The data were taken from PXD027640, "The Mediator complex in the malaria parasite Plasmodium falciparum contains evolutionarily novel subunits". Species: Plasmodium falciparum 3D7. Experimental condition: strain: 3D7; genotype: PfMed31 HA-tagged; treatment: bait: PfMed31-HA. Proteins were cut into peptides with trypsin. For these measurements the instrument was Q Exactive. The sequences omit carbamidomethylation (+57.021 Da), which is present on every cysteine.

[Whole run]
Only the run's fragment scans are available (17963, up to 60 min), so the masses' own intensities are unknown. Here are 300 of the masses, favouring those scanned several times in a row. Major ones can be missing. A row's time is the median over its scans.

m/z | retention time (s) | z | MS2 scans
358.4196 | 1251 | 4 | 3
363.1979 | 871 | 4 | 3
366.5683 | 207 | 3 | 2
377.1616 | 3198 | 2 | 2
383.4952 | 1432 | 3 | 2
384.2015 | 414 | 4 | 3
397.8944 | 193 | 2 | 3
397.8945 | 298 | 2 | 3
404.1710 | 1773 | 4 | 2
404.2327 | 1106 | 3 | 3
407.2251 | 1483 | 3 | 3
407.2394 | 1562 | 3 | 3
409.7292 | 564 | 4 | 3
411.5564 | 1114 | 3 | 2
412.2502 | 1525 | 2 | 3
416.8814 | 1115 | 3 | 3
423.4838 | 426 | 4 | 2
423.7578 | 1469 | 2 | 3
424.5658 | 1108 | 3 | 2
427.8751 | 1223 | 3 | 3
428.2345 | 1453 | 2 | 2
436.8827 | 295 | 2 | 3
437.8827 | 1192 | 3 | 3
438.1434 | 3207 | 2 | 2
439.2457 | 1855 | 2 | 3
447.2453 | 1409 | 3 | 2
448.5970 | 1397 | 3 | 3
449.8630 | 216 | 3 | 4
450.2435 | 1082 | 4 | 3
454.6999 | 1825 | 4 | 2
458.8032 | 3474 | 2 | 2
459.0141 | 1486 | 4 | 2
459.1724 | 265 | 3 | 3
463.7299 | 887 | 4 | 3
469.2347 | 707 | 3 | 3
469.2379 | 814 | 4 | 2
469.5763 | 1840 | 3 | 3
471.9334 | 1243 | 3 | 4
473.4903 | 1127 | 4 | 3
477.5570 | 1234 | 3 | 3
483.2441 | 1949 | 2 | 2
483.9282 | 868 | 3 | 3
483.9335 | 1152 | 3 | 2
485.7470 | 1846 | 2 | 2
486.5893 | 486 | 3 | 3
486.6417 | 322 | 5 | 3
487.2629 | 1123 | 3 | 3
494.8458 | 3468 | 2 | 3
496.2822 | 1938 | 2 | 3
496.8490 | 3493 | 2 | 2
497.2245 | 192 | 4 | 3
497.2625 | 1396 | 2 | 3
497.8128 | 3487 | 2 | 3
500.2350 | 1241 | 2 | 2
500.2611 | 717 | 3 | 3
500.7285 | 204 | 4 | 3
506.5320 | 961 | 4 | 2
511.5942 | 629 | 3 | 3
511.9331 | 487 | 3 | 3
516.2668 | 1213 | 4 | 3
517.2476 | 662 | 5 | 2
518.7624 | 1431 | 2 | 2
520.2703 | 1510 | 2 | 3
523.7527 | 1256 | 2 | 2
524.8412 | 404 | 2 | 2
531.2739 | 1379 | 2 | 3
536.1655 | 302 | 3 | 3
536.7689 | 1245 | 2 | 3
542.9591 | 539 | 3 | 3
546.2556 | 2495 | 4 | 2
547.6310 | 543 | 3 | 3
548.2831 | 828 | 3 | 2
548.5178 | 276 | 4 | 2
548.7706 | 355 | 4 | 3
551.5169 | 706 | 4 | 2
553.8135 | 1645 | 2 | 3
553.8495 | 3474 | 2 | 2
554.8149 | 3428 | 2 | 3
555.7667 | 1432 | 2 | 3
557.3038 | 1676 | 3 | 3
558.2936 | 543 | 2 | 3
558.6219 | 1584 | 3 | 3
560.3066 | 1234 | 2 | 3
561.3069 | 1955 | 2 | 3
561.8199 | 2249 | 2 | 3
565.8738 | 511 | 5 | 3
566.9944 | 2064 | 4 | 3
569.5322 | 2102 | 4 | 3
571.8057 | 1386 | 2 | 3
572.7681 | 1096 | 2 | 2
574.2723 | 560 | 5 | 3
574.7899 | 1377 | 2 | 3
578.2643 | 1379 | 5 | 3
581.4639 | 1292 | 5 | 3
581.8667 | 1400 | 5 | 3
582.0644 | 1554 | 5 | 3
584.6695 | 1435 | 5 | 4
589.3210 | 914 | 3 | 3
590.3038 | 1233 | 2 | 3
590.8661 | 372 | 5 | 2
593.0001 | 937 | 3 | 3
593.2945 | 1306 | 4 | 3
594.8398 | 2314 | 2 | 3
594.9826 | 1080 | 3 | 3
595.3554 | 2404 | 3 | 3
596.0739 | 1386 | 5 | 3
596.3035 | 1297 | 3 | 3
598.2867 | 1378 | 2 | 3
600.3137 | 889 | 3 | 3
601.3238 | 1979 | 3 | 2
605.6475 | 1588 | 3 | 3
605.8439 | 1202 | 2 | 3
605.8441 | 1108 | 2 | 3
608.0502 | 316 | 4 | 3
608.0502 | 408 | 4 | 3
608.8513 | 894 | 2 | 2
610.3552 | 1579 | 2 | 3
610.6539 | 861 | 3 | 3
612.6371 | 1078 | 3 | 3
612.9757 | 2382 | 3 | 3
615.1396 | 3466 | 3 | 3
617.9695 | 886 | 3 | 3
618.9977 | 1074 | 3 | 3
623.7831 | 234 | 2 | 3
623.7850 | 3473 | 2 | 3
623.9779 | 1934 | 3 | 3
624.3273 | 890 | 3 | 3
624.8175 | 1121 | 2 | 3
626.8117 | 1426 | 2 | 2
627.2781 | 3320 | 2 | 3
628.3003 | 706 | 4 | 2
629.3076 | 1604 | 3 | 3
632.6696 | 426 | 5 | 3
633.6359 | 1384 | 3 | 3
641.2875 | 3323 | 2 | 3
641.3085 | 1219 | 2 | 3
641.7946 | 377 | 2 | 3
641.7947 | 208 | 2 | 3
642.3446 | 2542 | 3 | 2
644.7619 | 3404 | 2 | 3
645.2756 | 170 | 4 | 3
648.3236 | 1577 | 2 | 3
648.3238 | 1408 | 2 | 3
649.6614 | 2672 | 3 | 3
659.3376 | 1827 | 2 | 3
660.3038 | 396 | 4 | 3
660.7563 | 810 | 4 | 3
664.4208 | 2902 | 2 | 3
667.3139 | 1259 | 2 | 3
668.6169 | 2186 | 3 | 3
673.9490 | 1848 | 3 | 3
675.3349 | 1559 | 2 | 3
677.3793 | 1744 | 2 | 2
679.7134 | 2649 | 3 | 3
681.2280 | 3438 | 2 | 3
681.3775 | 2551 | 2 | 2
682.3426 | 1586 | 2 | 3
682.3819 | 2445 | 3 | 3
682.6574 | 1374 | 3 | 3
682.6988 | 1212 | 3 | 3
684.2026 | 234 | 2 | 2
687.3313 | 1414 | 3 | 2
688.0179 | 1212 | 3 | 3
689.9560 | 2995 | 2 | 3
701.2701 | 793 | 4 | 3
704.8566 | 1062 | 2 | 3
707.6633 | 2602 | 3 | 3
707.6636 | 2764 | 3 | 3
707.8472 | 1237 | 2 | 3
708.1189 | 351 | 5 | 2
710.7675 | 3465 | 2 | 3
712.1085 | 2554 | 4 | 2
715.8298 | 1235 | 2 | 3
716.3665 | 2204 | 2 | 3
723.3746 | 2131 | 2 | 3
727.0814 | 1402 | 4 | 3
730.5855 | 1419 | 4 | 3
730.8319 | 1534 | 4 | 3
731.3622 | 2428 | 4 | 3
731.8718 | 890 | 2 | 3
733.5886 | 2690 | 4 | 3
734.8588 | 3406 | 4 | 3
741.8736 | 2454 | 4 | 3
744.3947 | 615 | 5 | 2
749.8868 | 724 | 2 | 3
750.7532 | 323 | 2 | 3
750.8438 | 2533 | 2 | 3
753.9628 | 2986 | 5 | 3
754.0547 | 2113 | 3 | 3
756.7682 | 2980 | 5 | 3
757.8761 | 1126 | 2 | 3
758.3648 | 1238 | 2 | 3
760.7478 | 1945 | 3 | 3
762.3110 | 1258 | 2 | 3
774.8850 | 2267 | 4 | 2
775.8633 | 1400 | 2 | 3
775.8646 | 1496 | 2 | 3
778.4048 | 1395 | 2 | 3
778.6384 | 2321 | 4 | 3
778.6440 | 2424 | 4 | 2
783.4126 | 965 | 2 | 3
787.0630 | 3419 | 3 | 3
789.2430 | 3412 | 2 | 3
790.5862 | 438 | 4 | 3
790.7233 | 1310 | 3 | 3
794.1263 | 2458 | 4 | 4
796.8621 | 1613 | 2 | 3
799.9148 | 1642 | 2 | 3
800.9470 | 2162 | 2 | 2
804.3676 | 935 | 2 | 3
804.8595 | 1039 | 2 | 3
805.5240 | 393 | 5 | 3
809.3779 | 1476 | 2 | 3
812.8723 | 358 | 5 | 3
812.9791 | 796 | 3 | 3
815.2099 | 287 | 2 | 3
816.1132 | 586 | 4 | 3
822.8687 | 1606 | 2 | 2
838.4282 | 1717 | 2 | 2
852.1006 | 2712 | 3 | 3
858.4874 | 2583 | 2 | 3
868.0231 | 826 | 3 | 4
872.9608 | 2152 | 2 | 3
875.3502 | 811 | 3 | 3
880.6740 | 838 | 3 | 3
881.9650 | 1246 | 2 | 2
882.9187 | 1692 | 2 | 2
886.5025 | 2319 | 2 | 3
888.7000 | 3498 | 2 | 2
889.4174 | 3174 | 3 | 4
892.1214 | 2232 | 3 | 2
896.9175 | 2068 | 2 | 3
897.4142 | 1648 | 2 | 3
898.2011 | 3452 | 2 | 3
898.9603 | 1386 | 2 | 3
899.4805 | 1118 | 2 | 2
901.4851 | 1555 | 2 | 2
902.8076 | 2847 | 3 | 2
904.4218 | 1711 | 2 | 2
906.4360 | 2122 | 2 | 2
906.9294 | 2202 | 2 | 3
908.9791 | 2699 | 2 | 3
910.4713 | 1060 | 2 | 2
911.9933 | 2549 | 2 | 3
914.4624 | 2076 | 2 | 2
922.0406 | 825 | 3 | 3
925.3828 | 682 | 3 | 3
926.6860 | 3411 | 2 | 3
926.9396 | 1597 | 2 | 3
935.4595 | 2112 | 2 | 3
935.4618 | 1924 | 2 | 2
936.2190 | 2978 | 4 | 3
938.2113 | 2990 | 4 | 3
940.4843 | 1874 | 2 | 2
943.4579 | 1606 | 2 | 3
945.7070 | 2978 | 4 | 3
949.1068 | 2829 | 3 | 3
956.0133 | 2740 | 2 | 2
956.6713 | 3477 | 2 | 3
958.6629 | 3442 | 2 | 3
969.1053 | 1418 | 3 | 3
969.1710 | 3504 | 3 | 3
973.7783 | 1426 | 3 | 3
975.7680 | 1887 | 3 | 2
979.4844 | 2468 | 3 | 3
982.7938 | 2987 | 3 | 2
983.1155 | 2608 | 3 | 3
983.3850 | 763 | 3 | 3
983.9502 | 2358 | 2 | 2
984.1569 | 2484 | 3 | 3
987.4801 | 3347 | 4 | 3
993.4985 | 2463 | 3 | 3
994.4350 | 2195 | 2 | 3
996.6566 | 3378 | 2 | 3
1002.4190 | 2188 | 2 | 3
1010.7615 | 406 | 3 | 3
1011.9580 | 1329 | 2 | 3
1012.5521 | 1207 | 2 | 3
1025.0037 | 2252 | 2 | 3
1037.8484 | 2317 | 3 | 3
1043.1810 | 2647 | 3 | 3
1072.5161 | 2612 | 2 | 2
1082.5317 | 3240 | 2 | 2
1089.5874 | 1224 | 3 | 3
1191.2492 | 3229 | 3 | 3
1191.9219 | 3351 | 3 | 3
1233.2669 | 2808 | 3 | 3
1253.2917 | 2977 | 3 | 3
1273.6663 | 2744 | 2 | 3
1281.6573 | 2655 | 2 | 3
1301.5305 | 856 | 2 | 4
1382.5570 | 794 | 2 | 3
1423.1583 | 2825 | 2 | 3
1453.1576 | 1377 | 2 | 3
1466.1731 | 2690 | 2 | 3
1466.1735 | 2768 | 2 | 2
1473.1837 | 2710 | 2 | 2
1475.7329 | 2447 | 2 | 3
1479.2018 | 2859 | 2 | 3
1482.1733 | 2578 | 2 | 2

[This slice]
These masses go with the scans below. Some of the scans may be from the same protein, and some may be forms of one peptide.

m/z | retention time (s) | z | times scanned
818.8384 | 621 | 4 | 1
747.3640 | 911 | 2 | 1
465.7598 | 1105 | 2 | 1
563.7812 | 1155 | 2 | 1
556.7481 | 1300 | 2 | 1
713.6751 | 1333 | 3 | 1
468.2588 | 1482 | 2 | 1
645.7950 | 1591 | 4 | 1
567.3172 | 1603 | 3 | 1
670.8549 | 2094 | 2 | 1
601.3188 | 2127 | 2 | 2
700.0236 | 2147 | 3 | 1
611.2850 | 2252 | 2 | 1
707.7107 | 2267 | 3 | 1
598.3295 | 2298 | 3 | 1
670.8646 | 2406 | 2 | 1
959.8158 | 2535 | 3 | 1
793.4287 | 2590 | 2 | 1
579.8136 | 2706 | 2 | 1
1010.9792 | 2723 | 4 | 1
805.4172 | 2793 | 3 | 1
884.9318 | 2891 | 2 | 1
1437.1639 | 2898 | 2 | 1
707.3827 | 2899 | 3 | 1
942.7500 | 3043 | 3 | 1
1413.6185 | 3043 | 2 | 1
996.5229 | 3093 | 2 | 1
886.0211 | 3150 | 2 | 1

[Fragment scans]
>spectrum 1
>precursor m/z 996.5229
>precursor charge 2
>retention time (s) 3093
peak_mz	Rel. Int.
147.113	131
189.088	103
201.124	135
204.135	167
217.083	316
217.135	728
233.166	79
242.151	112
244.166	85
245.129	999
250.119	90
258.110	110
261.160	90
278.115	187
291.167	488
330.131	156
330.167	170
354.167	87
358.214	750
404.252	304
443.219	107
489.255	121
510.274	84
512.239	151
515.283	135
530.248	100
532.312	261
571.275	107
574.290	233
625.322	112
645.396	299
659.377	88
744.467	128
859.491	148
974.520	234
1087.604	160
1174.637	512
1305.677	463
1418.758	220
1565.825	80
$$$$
Peak annotations:
147.11	y1
204.14	y2
291.17	y3
404.25	y4
532.31	y5
645.40	y6
744.47	y7
859.49	y8
974.52	y9
1087.60	y10
1174.64	y11
1305.68	y12
1418.76	y13
1565.83	y14
217.08	b2
330.17	b3
574.29	b5
515.28	y5-NH3
189.09	a2
201.12	internal SI
217.14	internal PF-CO
233.17	internal FL-CO
242.15	internal LQ
245.13	internal PF
261.16	internal FL
330.13	internal DDV
358.21	internal LPF
443.22	internal IDDV
489.26	internal PFLM
Ranked matches:
1) TDLPFLMSIDDVLQISGK (high, 99%)
From: Elongation factor Tu (PF3D7_1330600, Q8IE20)

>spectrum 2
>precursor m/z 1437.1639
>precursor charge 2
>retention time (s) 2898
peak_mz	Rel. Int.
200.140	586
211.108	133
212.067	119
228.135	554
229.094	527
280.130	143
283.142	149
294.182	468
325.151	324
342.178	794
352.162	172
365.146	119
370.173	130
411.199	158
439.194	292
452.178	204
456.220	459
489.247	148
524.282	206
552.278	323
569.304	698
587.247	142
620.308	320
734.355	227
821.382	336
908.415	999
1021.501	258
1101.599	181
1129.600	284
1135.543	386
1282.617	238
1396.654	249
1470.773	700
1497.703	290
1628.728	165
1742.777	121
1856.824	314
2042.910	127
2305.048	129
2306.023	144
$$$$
Peak annotations:
294.18	y2
620.31	y4
734.36	y5
821.38	y6
908.42	y7
1021.50	y8
1135.54	y9
1282.62	y10
1396.65	y11
1497.70	y12
1742.78	y14
1856.82	y15
228.14	b2
342.18	b3
456.22	b4
569.30	b5
211.11	b2-NH3
325.15	b3-NH3
439.19	b4-NH3
552.28	b5-NH3
200.14	a2
229.09	internal NN
365.15	internal SNY
452.18	internal SSNY
489.25	internal NNLF
Ranked matches:
1) NINNLFDSVNNMTNFNISSNYYFK (high, 99%)
From: Mediator of RNA polymerase II transcription subunit 6 (MED6, Q8IKE0)

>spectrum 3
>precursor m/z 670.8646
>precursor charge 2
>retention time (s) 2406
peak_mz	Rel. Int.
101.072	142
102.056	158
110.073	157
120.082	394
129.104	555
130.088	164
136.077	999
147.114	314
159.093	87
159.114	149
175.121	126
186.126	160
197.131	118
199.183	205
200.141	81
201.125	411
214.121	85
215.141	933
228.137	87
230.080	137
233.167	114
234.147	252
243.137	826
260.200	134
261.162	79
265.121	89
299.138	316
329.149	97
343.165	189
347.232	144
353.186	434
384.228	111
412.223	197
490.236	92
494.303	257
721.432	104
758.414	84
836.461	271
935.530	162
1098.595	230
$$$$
Peak annotations:
147.11	y1
234.15	y2
347.23	y3
494.30	y4
721.43	y6
836.46	y7
935.53	y8
1098.60	y9
243.14	b2
129.10	y1-H2O
130.09	y1-NH3
215.14	a2
200.14	internal NI-CO
201.13	internal LS
228.14	internal NI
230.08	internal DN
233.17	internal IF-CO
261.16	internal IF
329.15	internal VDN
343.17	internal DNI
490.24	internal DNIF
102.06	Imm-E
120.08	Imm-F
136.08	Imm-Y
Ranked matches:
1) IEYVDNIFLSK (fairly high, 90%)
From: Mediator of RNA polymerase II transcription subunit 6 (MED6, Q8IKE0)

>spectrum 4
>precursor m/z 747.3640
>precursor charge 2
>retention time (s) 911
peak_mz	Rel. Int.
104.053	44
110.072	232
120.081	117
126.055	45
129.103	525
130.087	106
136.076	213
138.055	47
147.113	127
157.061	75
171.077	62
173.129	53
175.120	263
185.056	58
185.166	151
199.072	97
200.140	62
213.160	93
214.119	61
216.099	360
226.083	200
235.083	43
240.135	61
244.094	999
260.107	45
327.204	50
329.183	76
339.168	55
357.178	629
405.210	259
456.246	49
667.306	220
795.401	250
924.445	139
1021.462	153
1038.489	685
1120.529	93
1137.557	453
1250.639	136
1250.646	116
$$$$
Peak annotations:
175.12	y1
405.21	y3
667.31	y5
795.40	y6
924.45	y7
1038.49	y8
1137.56	y9
1250.64	y10
244.09	b2
357.18	b3
456.25	b4
1021.46	y8-NH3
1120.53	y9-NH3
226.08	b2-H2O
339.17	b3-H2O
216.10	a2
329.18	a3
185.17	internal LV-CO
213.16	internal LV
214.12	internal VN
327.20	internal LVN
120.08	Imm-F
Ranked matches:
1) NELVNEKFDTER (high, 99%)
From: 60S ribosomal protein L7-2, putative (PF3D7_1354600, C0H5I4)

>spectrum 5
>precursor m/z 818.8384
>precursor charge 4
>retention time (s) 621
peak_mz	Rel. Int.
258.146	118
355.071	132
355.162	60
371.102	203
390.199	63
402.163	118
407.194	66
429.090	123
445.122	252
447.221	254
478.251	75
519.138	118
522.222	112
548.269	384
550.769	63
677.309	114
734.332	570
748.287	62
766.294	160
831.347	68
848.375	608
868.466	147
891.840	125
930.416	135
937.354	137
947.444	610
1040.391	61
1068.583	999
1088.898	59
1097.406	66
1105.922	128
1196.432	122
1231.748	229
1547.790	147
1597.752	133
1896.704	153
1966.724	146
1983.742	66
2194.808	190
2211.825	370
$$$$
Peak annotations: none made
Ranked matches: unknown

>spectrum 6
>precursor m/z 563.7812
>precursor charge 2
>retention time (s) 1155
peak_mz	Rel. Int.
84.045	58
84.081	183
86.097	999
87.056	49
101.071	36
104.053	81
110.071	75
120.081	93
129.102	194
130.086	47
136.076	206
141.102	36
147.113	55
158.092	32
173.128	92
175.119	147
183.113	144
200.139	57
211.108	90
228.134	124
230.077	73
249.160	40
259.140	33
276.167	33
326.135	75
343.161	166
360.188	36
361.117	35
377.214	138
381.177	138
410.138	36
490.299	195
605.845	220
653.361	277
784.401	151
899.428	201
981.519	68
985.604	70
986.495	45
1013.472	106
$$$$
Peak annotations:
175.12	y1
276.17	y2
377.21	y3
490.30	y4
653.36	y5
784.40	y6
899.43	y7
1013.47	y8
228.13	b2
343.16	b3
158.09	y1-NH3
259.14	y2-NH3
360.19	y3-NH3
211.11	b2-NH3
326.14	b3-NH3
200.14	a2
230.08	internal ND
361.12	internal NDM
410.14	internal DMY
86.10	Imm-L/I
87.06	Imm-N
104.05	Imm-M
136.08	Imm-Y
Ranked matches:
1) LNDMYITTR (high, 99%)
From: Mediator of RNA polymerase II transcription subunit 6 (MED6, Q8IKE0)

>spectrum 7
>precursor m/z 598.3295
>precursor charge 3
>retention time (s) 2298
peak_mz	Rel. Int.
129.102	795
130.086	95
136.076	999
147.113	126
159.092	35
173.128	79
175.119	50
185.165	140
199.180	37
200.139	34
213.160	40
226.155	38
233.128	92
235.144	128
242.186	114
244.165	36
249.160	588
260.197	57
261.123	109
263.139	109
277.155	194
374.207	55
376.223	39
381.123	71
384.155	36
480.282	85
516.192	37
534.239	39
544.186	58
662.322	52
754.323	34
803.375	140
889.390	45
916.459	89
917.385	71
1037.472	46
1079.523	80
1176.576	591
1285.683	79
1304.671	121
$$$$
Peak annotations:
147.11	y1
260.20	y2
480.28	y4
803.38	y6
916.46	y7
1079.52	y8
1176.58	y9
1304.67	y10
277.16	b2
376.22	b3
129.10	y1-H2O
130.09	y1-NH3
242.19	y2-H2O
249.16	a2
185.17	internal VI-CO
213.16	internal VI
226.16	internal KP
233.13	internal PY-CO
235.14	internal YV-CO
261.12	internal PY
263.14	internal YV
374.21	internal PYI
381.12	internal CYG
384.16	internal YGY
534.24	internal PYIC
544.19	internal CYGY
754.32	internal PYICYG
136.08	Imm-Y
Ranked matches:
1) LYVIKPYICYGYIK (high, 99%)
From: 60S ribosomal protein L7-2, putative (PF3D7_1354600, C0H5I4)

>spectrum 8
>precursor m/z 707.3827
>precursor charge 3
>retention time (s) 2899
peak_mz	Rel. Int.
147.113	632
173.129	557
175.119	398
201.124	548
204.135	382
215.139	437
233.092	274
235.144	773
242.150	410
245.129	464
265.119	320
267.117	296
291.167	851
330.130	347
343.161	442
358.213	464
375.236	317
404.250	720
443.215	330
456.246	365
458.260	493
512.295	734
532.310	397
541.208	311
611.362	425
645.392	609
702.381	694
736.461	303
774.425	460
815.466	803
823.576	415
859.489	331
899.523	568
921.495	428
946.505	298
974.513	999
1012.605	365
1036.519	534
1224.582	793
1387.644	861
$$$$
Against scan 1, this peptide measures about 128.10 Da heavier. Shared peaks include scan 1's y1, y2, y3, y4, y5, y6, y8 and y9. Moved by the same mass: that scan's b3 to 458.26 (b4 here), b5 to 702.38 (b6 here).
Peak annotations:
147.11	y1
204.14	y2
291.17	y3
404.25	y4
532.31	y5
645.39	y6
859.49	y8
974.51	y9
458.26	b4
702.38	b6
815.47	b7
946.51	b8
330.13	internal DDV
358.21	internal LPF
443.22	internal IDDV
456.25	internal DVLQ
Ranked matches:
1) KTDLPFLMSIDDVLQISGK (high, 99%)
From: Elongation factor Tu (PF3D7_1330600, Q8IE20)

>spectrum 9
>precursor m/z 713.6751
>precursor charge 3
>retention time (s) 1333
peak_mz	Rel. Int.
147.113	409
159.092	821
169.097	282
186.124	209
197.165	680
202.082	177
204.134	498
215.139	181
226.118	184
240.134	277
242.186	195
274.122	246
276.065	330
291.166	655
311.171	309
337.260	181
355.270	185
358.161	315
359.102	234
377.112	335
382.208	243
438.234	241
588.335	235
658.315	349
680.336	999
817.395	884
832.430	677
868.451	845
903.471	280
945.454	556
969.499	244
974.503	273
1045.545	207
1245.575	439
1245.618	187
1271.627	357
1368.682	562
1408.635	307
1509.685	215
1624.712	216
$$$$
Peak annotations:
147.11	y1
204.13	y2
291.17	y3
438.23	y4
680.34	y8
817.40	y9
945.45	y11
1245.58	y14
1408.64	y15
1509.69	y16
1624.71	y17
242.19	b2
355.27	b3
186.12	y2-H2O
337.26	b3-H2O
274.12	internal IC
276.07	internal CD
359.10	internal CDT-H2O
377.11	internal CDT
159.09	Imm-W
Ranked matches:
1) KIICDTYGGWGAHGGGAFSGK (high, 99%)
From: S-adenosylmethionine synthase (PF3D7_0922200, Q7K6A4)

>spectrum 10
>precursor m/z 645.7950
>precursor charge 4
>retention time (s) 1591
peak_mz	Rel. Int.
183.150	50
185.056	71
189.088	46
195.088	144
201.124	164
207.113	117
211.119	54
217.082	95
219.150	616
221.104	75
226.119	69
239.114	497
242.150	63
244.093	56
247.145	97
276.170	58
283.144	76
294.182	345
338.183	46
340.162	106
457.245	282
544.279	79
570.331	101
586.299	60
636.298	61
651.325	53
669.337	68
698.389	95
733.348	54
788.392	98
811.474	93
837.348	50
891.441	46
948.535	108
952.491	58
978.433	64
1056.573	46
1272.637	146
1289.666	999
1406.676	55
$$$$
Peak annotations:
294.18	y2
457.25	y3
570.33	y4
698.39	y5
811.47	y6
948.54	y7
1406.68	y11
247.15	b2
586.30	b5
276.17	y2-H2O
669.34	b6-H2O
219.15	a2
338.18	internal VTH
340.16	internal THT
Ranked matches:
1) FVTHTTQDDEDNNDHLQIYFK (fairly high, 90%)
From: U3 small nucleolar ribonucleoprotein protein IMP4, putative (PF3D7_0818800, Q8IB23)

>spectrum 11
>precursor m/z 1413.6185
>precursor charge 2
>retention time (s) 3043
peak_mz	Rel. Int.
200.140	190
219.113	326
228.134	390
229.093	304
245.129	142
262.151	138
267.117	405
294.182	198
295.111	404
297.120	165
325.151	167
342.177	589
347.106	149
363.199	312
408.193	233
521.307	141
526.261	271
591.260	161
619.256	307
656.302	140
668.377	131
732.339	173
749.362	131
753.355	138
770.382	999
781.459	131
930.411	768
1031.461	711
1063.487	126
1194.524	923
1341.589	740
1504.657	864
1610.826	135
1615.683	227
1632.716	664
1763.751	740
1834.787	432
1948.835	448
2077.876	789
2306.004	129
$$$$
Peak annotations:
262.15	y2
363.20	y3
526.26	y4
770.38	y6
930.41	y7
1031.46	y8
1341.59	y10
1504.66	y11
1763.75	y13
1834.79	y14
1948.84	y15
2077.88	y16
295.11	b2
408.19	b3
749.36	b6
1063.49	b9
1194.52	b10
1632.72	b13
656.30	y5-NH3
753.36	y6-NH3
619.26	b5-NH3
732.34	b6-NH3
1615.68	b13-NH3
267.12	a2
200.14	internal LN-CO
228.13	internal LN
229.09	internal NN
245.13	internal PF
342.18	internal LNN
Ranked matches:
1) YMLNNIENAMQYFYTCPFYTSR (high, 99%)
From: Mediator of RNA polymerase II transcription subunit 6 (MED6, Q8IKE0)

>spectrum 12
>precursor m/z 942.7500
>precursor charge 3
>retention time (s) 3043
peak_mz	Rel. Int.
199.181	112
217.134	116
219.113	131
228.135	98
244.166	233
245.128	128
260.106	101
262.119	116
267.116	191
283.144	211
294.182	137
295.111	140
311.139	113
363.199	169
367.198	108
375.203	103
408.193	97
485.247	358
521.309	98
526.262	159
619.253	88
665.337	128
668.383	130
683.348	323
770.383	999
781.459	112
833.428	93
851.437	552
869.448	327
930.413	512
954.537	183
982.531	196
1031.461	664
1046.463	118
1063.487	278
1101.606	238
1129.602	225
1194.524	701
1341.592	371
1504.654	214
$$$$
The same neutral mass as scan 11, in a different charge state and at about the same time. Shared peaks include scan 11's b10, y3, y4, y6, y7, y8, y10 and y11.
Peak annotations:
363.20	y3
526.26	y4
770.38	y6
930.41	y7
1031.46	y8
1341.59	y10
1504.65	y11
295.11	b2
408.19	b3
1063.49	b9
1194.52	b10
619.25	b5-NH3
1046.46	b9-NH3
267.12	a2
217.13	internal PF-CO
228.14	internal LN
245.13	internal PF
260.11	internal MQ
283.14	internal YF-CO
311.14	internal YF
Ranked matches:
1) YMLNNIENAMQYFYTCPFYTSR (high, 99%)
From: Mediator of RNA polymerase II transcription subunit 6 (MED6, Q8IKE0)

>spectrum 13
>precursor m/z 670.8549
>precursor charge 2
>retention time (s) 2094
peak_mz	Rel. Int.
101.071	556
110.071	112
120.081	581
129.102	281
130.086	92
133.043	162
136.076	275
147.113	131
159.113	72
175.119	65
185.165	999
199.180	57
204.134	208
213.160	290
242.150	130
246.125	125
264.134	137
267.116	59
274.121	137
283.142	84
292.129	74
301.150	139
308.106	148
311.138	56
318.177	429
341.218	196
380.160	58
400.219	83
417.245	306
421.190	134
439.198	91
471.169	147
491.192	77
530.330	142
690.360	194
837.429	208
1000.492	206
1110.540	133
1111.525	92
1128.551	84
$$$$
Peak annotations:
147.11	y1
204.13	y2
318.18	y3
417.25	y4
530.33	y5
690.36	y6
837.43	y7
1000.49	y8
1128.55	y9
213.16	b2
341.22	b3
129.10	y1-H2O
130.09	y1-NH3
301.15	y3-NH3
400.22	y4-NH3
1111.53	y9-NH3
185.17	a2
242.15	internal IQ
246.13	internal CI-CO
264.13	internal QY-CO
274.12	internal CI
283.14	internal YF-CO
292.13	internal QY
308.11	internal FC
311.14	internal YF
421.19	internal FCI
439.20	internal QYF
471.17	internal YFC
101.07	Imm-Q
120.08	Imm-F
133.04	Imm-C(cam)
136.08	Imm-Y
Ranked matches:
1) VIQYFCIVNGK (high, 99%)
From: Mediator of RNA polymerase II transcription subunit 6 (MED6, Q8IKE0)

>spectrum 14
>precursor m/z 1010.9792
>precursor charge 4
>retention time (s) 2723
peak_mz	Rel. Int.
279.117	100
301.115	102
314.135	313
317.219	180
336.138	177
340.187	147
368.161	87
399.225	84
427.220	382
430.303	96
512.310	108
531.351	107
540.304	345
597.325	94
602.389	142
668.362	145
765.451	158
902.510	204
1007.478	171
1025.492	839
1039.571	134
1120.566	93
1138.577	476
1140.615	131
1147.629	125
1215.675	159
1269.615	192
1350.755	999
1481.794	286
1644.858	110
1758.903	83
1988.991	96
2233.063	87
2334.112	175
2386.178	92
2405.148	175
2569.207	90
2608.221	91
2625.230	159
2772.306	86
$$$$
Peak annotations:
317.22	y3
430.30	y4
531.35	y5
602.39	y6
765.45	y7
902.51	y8
1039.57	y9
1140.62	y10
1350.76	y12
1481.79	y13
1644.86	y14
1758.90	y15
1988.99	y17
2233.06	y19
2334.11	y20
2405.15	y21
2625.23	y23
2772.31	y24
314.14	b3
427.22	b4
540.30	b5
597.33	b6
668.36	b7
1025.49	b11
1138.58	b12
1269.62	b13
2608.22	y23-NH3
1007.48	b11-H2O
1120.57	b12-H2O
399.23	a4
512.31	a5
279.12	internal MF
301.12	internal GDQ
336.14	internal MFG
340.19	internal PEL
368.16	internal FGY
Ranked matches:
1) SPELIGAGDQGIMFGYATDETENYMPLTHHYATLLGK (high, 99%)
From: S-adenosylmethionine synthase (PF3D7_0922200, Q7K6A4)

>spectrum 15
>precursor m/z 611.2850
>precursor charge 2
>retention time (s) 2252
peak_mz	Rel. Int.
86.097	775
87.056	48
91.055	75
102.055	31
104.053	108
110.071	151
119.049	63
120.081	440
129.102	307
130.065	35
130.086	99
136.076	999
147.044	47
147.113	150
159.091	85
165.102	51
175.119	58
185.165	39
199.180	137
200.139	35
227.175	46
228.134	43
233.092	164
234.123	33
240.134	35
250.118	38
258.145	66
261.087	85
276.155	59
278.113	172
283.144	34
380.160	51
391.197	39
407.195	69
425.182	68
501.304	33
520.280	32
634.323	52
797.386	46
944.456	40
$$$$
Peak annotations:
147.11	y1
276.16	y2
407.20	y3
520.28	y4
634.32	y5
797.39	y6
944.46	y7
278.11	b2
425.18	b3
129.10	y1-H2O
130.09	y1-NH3
258.15	y2-H2O
261.09	b2-NH3
250.12	a2
200.14	internal NL-CO
228.13	internal NL
391.20	internal YNL
86.10	Imm-L/I
87.06	Imm-N
102.06	Imm-E
104.05	Imm-M
120.08	Imm-F
136.08	Imm-Y
Ranked matches:
1) YNFYNLMEK (high, 99%)
From: 60S ribosomal protein L7-2, putative (PF3D7_1354600, C0H5I4)

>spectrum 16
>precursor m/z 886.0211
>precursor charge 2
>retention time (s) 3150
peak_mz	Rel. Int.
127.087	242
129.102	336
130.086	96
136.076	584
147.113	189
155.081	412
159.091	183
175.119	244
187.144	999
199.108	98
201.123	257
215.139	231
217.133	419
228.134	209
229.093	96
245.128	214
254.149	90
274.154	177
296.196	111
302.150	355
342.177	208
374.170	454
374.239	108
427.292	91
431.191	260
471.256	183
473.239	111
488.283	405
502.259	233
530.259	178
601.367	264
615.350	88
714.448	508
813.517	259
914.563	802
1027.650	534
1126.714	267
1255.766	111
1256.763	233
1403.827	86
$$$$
Peak annotations:
147.11	y1
374.24	y3
488.28	y4
601.37	y5
714.45	y6
813.52	y7
914.56	y8
1027.65	y9
1126.71	y10
1255.77	y11
215.14	b2
129.10	y1-H2O
130.09	y1-NH3
471.26	y4-NH3
254.15	b3-H2O
187.14	a2
127.09	internal GP-CO
155.08	internal GP
201.12	internal TV
217.13	internal PF-CO
228.13	internal LN
229.09	internal NN
245.13	internal PF
302.15	internal GPF
342.18	internal LNN
374.17	internal PFE
427.29	internal LTVL
431.19	internal GPFE
473.24	internal PFEV
Ranked matches:
1) TIGPFEVLTVLLNNLK (high, 99%)
From: Splicing factor 3B subunit 1, putative (PF3D7_0308900, O77327)

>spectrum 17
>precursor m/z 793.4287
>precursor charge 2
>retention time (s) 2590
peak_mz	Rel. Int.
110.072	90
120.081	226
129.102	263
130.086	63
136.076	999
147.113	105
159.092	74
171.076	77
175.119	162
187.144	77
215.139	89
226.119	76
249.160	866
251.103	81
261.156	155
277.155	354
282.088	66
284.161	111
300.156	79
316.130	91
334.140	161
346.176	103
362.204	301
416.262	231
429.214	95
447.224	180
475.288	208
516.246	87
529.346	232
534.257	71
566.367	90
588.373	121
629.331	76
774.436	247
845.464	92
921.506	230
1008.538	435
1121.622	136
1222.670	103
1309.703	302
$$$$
Peak annotations:
147.11	y1
261.16	y2
362.20	y3
475.29	y4
588.37	y5
774.44	y7
921.51	y8
1008.54	y9
1121.62	y10
1222.67	y11
1309.70	y12
277.16	b2
129.10	y1-H2O
130.09	y1-NH3
346.18	b3-H2O
447.22	b4-H2O
249.16	a2
187.14	internal TL-CO
215.14	internal TL
251.10	internal YS
300.16	internal GEL
316.13	internal FGE-H2O
334.14	internal FGE
120.08	Imm-F
136.08	Imm-Y
Ranked matches:
1) IYSTLSFGELLTNK (high, 99%)
From: Mediator of RNA polymerase II transcription subunit 6 (MED6, Q8IKE0)

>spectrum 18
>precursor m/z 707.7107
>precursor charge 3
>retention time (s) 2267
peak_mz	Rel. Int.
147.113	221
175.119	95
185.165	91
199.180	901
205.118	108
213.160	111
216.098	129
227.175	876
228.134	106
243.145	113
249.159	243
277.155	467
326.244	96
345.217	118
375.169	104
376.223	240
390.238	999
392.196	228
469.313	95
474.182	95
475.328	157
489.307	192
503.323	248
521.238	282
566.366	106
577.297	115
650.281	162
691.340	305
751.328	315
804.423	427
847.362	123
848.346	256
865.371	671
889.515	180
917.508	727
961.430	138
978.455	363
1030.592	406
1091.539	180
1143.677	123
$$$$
Peak annotations:
147.11	y1
392.20	y3
521.24	y4
650.28	y5
751.33	y6
865.37	y7
978.46	y8
1091.54	y9
227.18	b2
469.31	b4
804.42	b7
917.51	b8
1030.59	b9
1143.68	b10
375.17	y3-NH3
847.36	y7-H2O
848.35	y7-NH3
961.43	y8-NH3
199.18	a2
889.52	a8
216.10	internal NT
228.13	internal IN
243.15	internal NK
474.18	internal NTEE
Ranked matches:
1) LINKYDGIILINTEENMK (high, 99%)
From: 60S ribosomal protein L7-2, putative (PF3D7_1354600, C0H5I4)

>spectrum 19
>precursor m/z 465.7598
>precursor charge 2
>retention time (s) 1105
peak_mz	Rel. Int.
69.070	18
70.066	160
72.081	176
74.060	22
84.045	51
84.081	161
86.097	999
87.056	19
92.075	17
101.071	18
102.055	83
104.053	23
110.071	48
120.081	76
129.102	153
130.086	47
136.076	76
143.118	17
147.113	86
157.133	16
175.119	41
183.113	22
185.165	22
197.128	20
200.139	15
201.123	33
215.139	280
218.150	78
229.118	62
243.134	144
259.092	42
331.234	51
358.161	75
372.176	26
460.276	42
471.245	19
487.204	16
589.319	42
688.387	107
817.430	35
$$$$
Peak annotations:
147.11	y1
218.15	y2
331.23	y3
460.28	y4
589.32	y5
688.39	y6
817.43	y7
243.13	b2
471.25	b4
129.10	y1-H2O
130.09	y1-NH3
200.14	y2-H2O
201.12	y2-NH3
215.14	a2
229.12	internal EV
259.09	internal EE
358.16	internal EVE
372.18	internal EEL
487.20	internal EVEE
72.08	Imm-V
84.05	Imm-E-H2O
84.08	Imm-K-NH3
86.10	Imm-L/I
102.06	Imm-E
Ranked matches:
1) LEVEELAK (fairly high, 90%)

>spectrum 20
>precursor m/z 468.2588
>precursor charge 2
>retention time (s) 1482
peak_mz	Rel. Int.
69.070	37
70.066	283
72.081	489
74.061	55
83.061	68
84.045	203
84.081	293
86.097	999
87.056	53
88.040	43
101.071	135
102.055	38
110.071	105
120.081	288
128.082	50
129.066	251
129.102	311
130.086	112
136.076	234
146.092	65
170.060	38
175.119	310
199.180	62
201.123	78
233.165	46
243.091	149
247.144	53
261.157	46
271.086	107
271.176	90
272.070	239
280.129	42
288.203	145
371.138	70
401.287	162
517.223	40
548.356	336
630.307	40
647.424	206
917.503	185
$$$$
Peak annotations:
175.12	y1
288.20	y2
401.29	y3
548.36	y4
647.42	y5
271.18	y2-NH3
271.09	b2-H2O
272.07	b2-NH3
371.14	b3-NH3
517.22	b4-H2O
630.31	b5-H2O
101.07	a1
247.14	internal VF
72.08	Imm-V
84.05	Imm-Q-NH3
86.10	Imm-L/I
120.08	Imm-F
Ranked matches:
1) QCVFIIR (high, 99%)
From: 60S ribosomal protein L7-2, putative (PF3D7_1354600, C0H5I4)

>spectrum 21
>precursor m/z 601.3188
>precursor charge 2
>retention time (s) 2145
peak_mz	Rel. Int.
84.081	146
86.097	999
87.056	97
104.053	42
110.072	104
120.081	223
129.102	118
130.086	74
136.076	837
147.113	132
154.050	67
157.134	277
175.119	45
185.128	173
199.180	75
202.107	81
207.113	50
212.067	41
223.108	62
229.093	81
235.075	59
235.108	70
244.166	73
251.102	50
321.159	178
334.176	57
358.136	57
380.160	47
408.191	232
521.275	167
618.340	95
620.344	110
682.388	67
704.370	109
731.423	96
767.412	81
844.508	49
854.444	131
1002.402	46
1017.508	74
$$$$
Peak annotations:
175.12	y1
618.34	y5
731.42	y6
844.51	y7
229.09	b2
358.14	b3
212.07	b2-NH3
87.06	a1
86.10	Imm-L/I
Ranked matches:
1) NNELIALVCR (high, 99%)
From: Inosine-5'-monophosphate dehydrogenase (PF3D7_0920800, Q8I2U5)

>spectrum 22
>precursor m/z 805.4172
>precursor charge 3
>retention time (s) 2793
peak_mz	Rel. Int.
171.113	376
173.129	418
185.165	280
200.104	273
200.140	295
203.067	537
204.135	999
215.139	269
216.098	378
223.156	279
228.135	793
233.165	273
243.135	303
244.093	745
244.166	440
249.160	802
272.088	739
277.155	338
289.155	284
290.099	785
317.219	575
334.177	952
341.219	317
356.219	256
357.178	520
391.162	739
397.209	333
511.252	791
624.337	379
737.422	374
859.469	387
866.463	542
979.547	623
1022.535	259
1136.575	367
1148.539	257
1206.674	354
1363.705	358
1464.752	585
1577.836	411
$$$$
Peak annotations:
204.14	y2
317.22	y3
859.47	y7
1022.54	y8
1136.58	y9
1363.71	y11
1464.75	y12
1577.84	y13
171.11	b2
334.18	b3
357.18	internal LNE
391.16	internal NEF
Ranked matches:
1) GIYLNEFLTNLNYHEYLIGK (high, 99%)
From: Uncharacterized protein (PF3D7_0929100, Q8I2L9)
Likely interfering peptide: SDSINLLELINYSK, 2+, precursor 804.93. Ions: b2 203.07, b3 290.10, y3 397.21, y4 511.25, y5 624.34, y6 737.42, y7 866.46, y8 979.55, y10 1206.67

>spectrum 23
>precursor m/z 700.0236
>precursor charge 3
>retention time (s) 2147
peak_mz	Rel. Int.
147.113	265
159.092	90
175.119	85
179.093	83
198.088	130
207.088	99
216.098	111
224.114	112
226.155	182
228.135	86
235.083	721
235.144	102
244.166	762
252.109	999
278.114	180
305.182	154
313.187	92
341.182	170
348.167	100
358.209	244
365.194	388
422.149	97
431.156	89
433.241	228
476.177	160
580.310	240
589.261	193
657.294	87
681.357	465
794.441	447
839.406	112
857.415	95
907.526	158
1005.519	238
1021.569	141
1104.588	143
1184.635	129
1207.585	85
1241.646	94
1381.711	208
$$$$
Peak annotations:
147.11	y1
244.17	y2
358.21	y3
1005.52	y8
1104.59	y9
1241.65	y10
252.11	b2
365.19	b3
657.29	b5
857.42	b7
1207.59	b10
226.16	y2-H2O
341.18	y3-NH3
235.08	b2-NH3
348.17	b3-NH3
839.41	b7-H2O
224.11	a2
228.14	internal LN
422.15	internal NFC
Ranked matches:
1) NHIYELSHVNFCLLNPK (high, 99%)
From: Rhoptry-associated protein 1 (D7NSV1)

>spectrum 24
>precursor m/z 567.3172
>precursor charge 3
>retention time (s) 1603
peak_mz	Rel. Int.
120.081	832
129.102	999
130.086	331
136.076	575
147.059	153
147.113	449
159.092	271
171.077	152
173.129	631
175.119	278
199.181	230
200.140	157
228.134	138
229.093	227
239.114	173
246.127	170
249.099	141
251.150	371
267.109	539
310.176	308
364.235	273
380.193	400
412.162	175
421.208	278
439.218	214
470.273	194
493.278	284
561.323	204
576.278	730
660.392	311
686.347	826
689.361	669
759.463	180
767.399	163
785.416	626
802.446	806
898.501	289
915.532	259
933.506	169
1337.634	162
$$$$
Peak annotations:
147.11	y1
310.18	y2
439.22	y3
576.28	y4
689.36	y5
802.45	y6
915.53	y7
470.27	b4
686.35	b6
785.42	b7
898.50	b8
129.10	y1-H2O
130.09	y1-NH3
421.21	y3-H2O
767.40	b7-H2O
200.14	internal NI-CO
228.13	internal NI
229.09	internal NN
239.11	internal HE-CO
249.10	internal HE-H2O
251.15	internal LH
267.11	internal HE
364.24	internal ILH
380.19	internal LHE
493.28	internal ILHE
136.08	Imm-Y
Ranked matches:
1) KNNITDVIILHEYK (high, 99%)
From: U3 small nucleolar ribonucleoprotein protein IMP4, putative (PF3D7_0818800, Q8IB23)

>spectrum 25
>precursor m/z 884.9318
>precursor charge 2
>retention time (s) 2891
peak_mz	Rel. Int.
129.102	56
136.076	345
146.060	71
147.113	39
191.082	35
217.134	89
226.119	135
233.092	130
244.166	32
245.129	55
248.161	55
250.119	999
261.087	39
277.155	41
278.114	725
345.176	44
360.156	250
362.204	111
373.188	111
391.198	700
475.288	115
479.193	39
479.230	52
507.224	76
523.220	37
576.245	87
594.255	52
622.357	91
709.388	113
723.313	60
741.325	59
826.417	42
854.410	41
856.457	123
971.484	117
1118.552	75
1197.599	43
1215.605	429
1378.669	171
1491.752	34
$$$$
Peak annotations:
147.11	y1
248.16	y2
362.20	y3
475.29	y4
622.36	y5
709.39	y6
856.46	y7
971.48	y8
1118.55	y9
1215.61	y10
1378.67	y11
1491.75	y12
278.11	b2
391.20	b3
129.10	y1-H2O
345.18	y3-NH3
1197.60	y10-H2O
261.09	b2-NH3
373.19	b3-H2O
250.12	a2
217.13	internal PF-CO
245.13	internal PF
277.16	internal YI
360.16	internal PFD
507.22	internal PFDF
523.22	internal YPFD
594.26	internal PFDFS
741.33	internal PFDFSF
136.08	Imm-Y
Ranked matches:
1) NYIYPFDFSFLNTK (high, 99%)
From: 60S ribosomal protein L7-2, putative (PF3D7_1354600, C0H5I4)

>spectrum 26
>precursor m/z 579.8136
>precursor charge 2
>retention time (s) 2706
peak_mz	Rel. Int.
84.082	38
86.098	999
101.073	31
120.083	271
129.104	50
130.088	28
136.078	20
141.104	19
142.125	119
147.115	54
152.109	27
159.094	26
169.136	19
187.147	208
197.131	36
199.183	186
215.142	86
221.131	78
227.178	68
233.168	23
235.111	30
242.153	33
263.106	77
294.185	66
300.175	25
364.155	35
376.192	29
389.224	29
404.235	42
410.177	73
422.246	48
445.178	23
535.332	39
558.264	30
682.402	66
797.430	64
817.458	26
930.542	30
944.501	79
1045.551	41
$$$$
Peak annotations:
147.12	y1
294.19	y2
422.25	y3
535.33	y4
682.40	y5
797.43	y6
944.50	y7
1045.55	y8
215.14	b2
129.10	y1-H2O
130.09	y1-NH3
404.24	y3-H2O
197.13	b2-H2O
187.15	a2
235.11	internal FD-CO
242.15	internal LQ
263.11	internal FD
364.16	internal TFD
376.19	internal DFL
389.22	internal FLQ
410.18	internal FDF
84.08	Imm-K-NH3
86.10	Imm-L/I
101.07	Imm-Q
120.08	Imm-F
Ranked matches:
1) ITFDFLQFK (high, 99%)
From: 60S ribosomal protein L7-2, putative (PF3D7_1354600, C0H5I4)

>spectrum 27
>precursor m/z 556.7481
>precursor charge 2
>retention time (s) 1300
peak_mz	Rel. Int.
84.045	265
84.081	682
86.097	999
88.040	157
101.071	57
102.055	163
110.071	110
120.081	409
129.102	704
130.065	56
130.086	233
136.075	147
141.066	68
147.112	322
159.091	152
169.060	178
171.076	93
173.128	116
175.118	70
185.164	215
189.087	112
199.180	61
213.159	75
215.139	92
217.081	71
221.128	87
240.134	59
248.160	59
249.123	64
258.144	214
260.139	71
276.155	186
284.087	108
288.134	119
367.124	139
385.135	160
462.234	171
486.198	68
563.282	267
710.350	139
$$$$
Peak annotations:
147.11	y1
276.16	y2
462.23	y3
563.28	y4
710.35	y5
129.10	y1-H2O
130.09	y1-NH3
258.14	y2-H2O
169.06	b2-H2O
284.09	b3-H2O
385.14	b4-H2O
102.06	a1
84.05	Imm-E-H2O
84.08	Imm-K-NH3
88.04	Imm-D
120.08	Imm-F
159.09	Imm-W
Ranked matches:
1) EGDTFTWEK (high, 99%)
From: S-adenosylmethionine synthase (PF3D7_0922200, Q7K6A4)

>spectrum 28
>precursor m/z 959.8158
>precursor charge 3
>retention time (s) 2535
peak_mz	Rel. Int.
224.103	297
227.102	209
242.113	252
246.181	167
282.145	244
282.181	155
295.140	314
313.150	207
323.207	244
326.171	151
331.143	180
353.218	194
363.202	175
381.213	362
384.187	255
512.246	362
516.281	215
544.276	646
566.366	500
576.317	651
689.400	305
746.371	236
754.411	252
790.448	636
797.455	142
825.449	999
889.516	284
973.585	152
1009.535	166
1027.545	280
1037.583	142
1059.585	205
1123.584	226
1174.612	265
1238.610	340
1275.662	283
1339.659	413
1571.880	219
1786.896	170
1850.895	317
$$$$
Peak annotations:
246.18	y2
576.32	y5
689.40	y6
1123.58	y9
1238.61	y10
326.17	b3
512.25	b5-H2O
331.14	internal CIG
Ranked matches:
1) IPDGFLRQMFYTLGDYRDICIGVK (fairly high, 90%)
From: Erythrocyte membrane protein 1 (var, A0A191VZ46)
Likely interfering peptide: TTPPSVYPLAPGSAAQTNSM(ox)VTLGCLVK, 3+, precursor 959.49. Ions: b7 746.37, y7 790.45, y8 889.52, b10 1027.55

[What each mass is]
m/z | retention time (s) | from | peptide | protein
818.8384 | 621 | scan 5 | unknown | -
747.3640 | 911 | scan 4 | NELVNEKFDTER | 60S ribosomal protein L7-2, putative (C0H5I4)
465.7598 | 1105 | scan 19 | LEVEELAK | -
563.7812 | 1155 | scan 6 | LNDMYITTR | MED6
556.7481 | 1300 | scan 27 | EGDTFTWEK | S-adenosylmethionine synthase (Q7K6A4)
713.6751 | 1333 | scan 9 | KIICDTYGGWGAHGGGAFSGK | S-adenosylmethionine synthase (Q7K6A4)
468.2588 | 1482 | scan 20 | QCVFIIR | 60S ribosomal protein L7-2, putative (C0H5I4)
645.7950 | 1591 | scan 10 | FVTHTTQDDEDNNDHLQIYFK | U3 small nucleolar ribonucleoprotein protein IMP4, putative (Q8IB23)
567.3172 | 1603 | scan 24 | KNNITDVIILHEYK | U3 small nucleolar ribonucleoprotein protein IMP4, putative (Q8IB23)
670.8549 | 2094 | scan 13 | VIQYFCIVNGK | MED6
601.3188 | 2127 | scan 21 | NNELIALVCR | Inosine-5'-monophosphate dehydrogenase (Q8I2U5)
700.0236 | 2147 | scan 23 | NHIYELSHVNFCLLNPK | Rhoptry-associated protein 1 (D7NSV1)
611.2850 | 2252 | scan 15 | YNFYNLMEK | 60S ribosomal protein L7-2, putative (C0H5I4)
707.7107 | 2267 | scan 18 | LINKYDGIILINTEENMK | 60S ribosomal protein L7-2, putative (C0H5I4)
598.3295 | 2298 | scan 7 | LYVIKPYICYGYIK | 60S ribosomal protein L7-2, putative (C0H5I4)
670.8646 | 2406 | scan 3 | IEYVDNIFLSK | MED6
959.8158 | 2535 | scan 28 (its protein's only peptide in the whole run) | IPDGFLRQMFYTLGDYRDICIGVK | var (rests on one peptide)
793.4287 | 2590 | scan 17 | IYSTLSFGELLTNK | MED6
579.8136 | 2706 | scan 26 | ITFDFLQFK | 60S ribosomal protein L7-2, putative (C0H5I4)
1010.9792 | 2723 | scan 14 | SPELIGAGDQGIMFGYATDETENYMPLTHHYATLLGK | S-adenosylmethionine synthase (Q7K6A4)
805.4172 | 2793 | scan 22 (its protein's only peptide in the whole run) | GIYLNEFLTNLNYHEYLIGK | Uncharacterized protein (Q8I2L9) (rests on one peptide)
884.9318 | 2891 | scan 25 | NYIYPFDFSFLNTK | 60S ribosomal protein L7-2, putative (C0H5I4)
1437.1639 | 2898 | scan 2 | NINNLFDSVNNMTNFNISSNYYFK | MED6
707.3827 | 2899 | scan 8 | KTDLPFLMSIDDVLQISGK | Elongation factor Tu (Q8IE20)
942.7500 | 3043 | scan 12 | YMLNNIENAMQYFYTCPFYTSR | MED6
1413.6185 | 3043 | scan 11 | YMLNNIENAMQYFYTCPFYTSR | MED6
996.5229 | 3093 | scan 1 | TDLPFLMSIDDVLQISGK | Elongation factor Tu (Q8IE20)
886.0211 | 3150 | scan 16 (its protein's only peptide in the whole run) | TIGPFEVLTVLLNNLK | Splicing factor 3B subunit 1, putative (O77327) (rests on one peptide)

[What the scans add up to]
- Scans 1 and 8: 2 peptides of Elongation factor Tu (PF3D7_1330600, Q8IE20). These scans cover residues 317-335 of its 505 residues.
- Scans 2, 3, 6, 11, 12, 13 and 17: 6 peptides of Mediator of RNA polymerase II transcription subunit 6 (MED6, Q8IKE0). These scans cover residues 17-49, 122-146, 153-176 and 192-200 of its 205 residues.
- Scans 4, 7, 15, 18, 20, 25 and 26: 7 peptides of 60S ribosomal protein L7-2, putative (PF3D7_1354600, C0H5I4). These scans cover residues 81-99, 118-135, 137-150, 152-160 and 211-233 of its 252 residues.
- Scans 9, 14 and 27: 3 peptides of S-adenosylmethionine synthase (PF3D7_0922200, Q7K6A4). These scans cover residues 119-155, 261-281 and 381-389 of its 402 residues.
- Scans 10 and 24: 2 peptides of U3 small nucleolar ribonucleoprotein protein IMP4, putative (PF3D7_0818800, Q8IB23). These scans cover residues 128-141 and 258-278 of its 362 residues.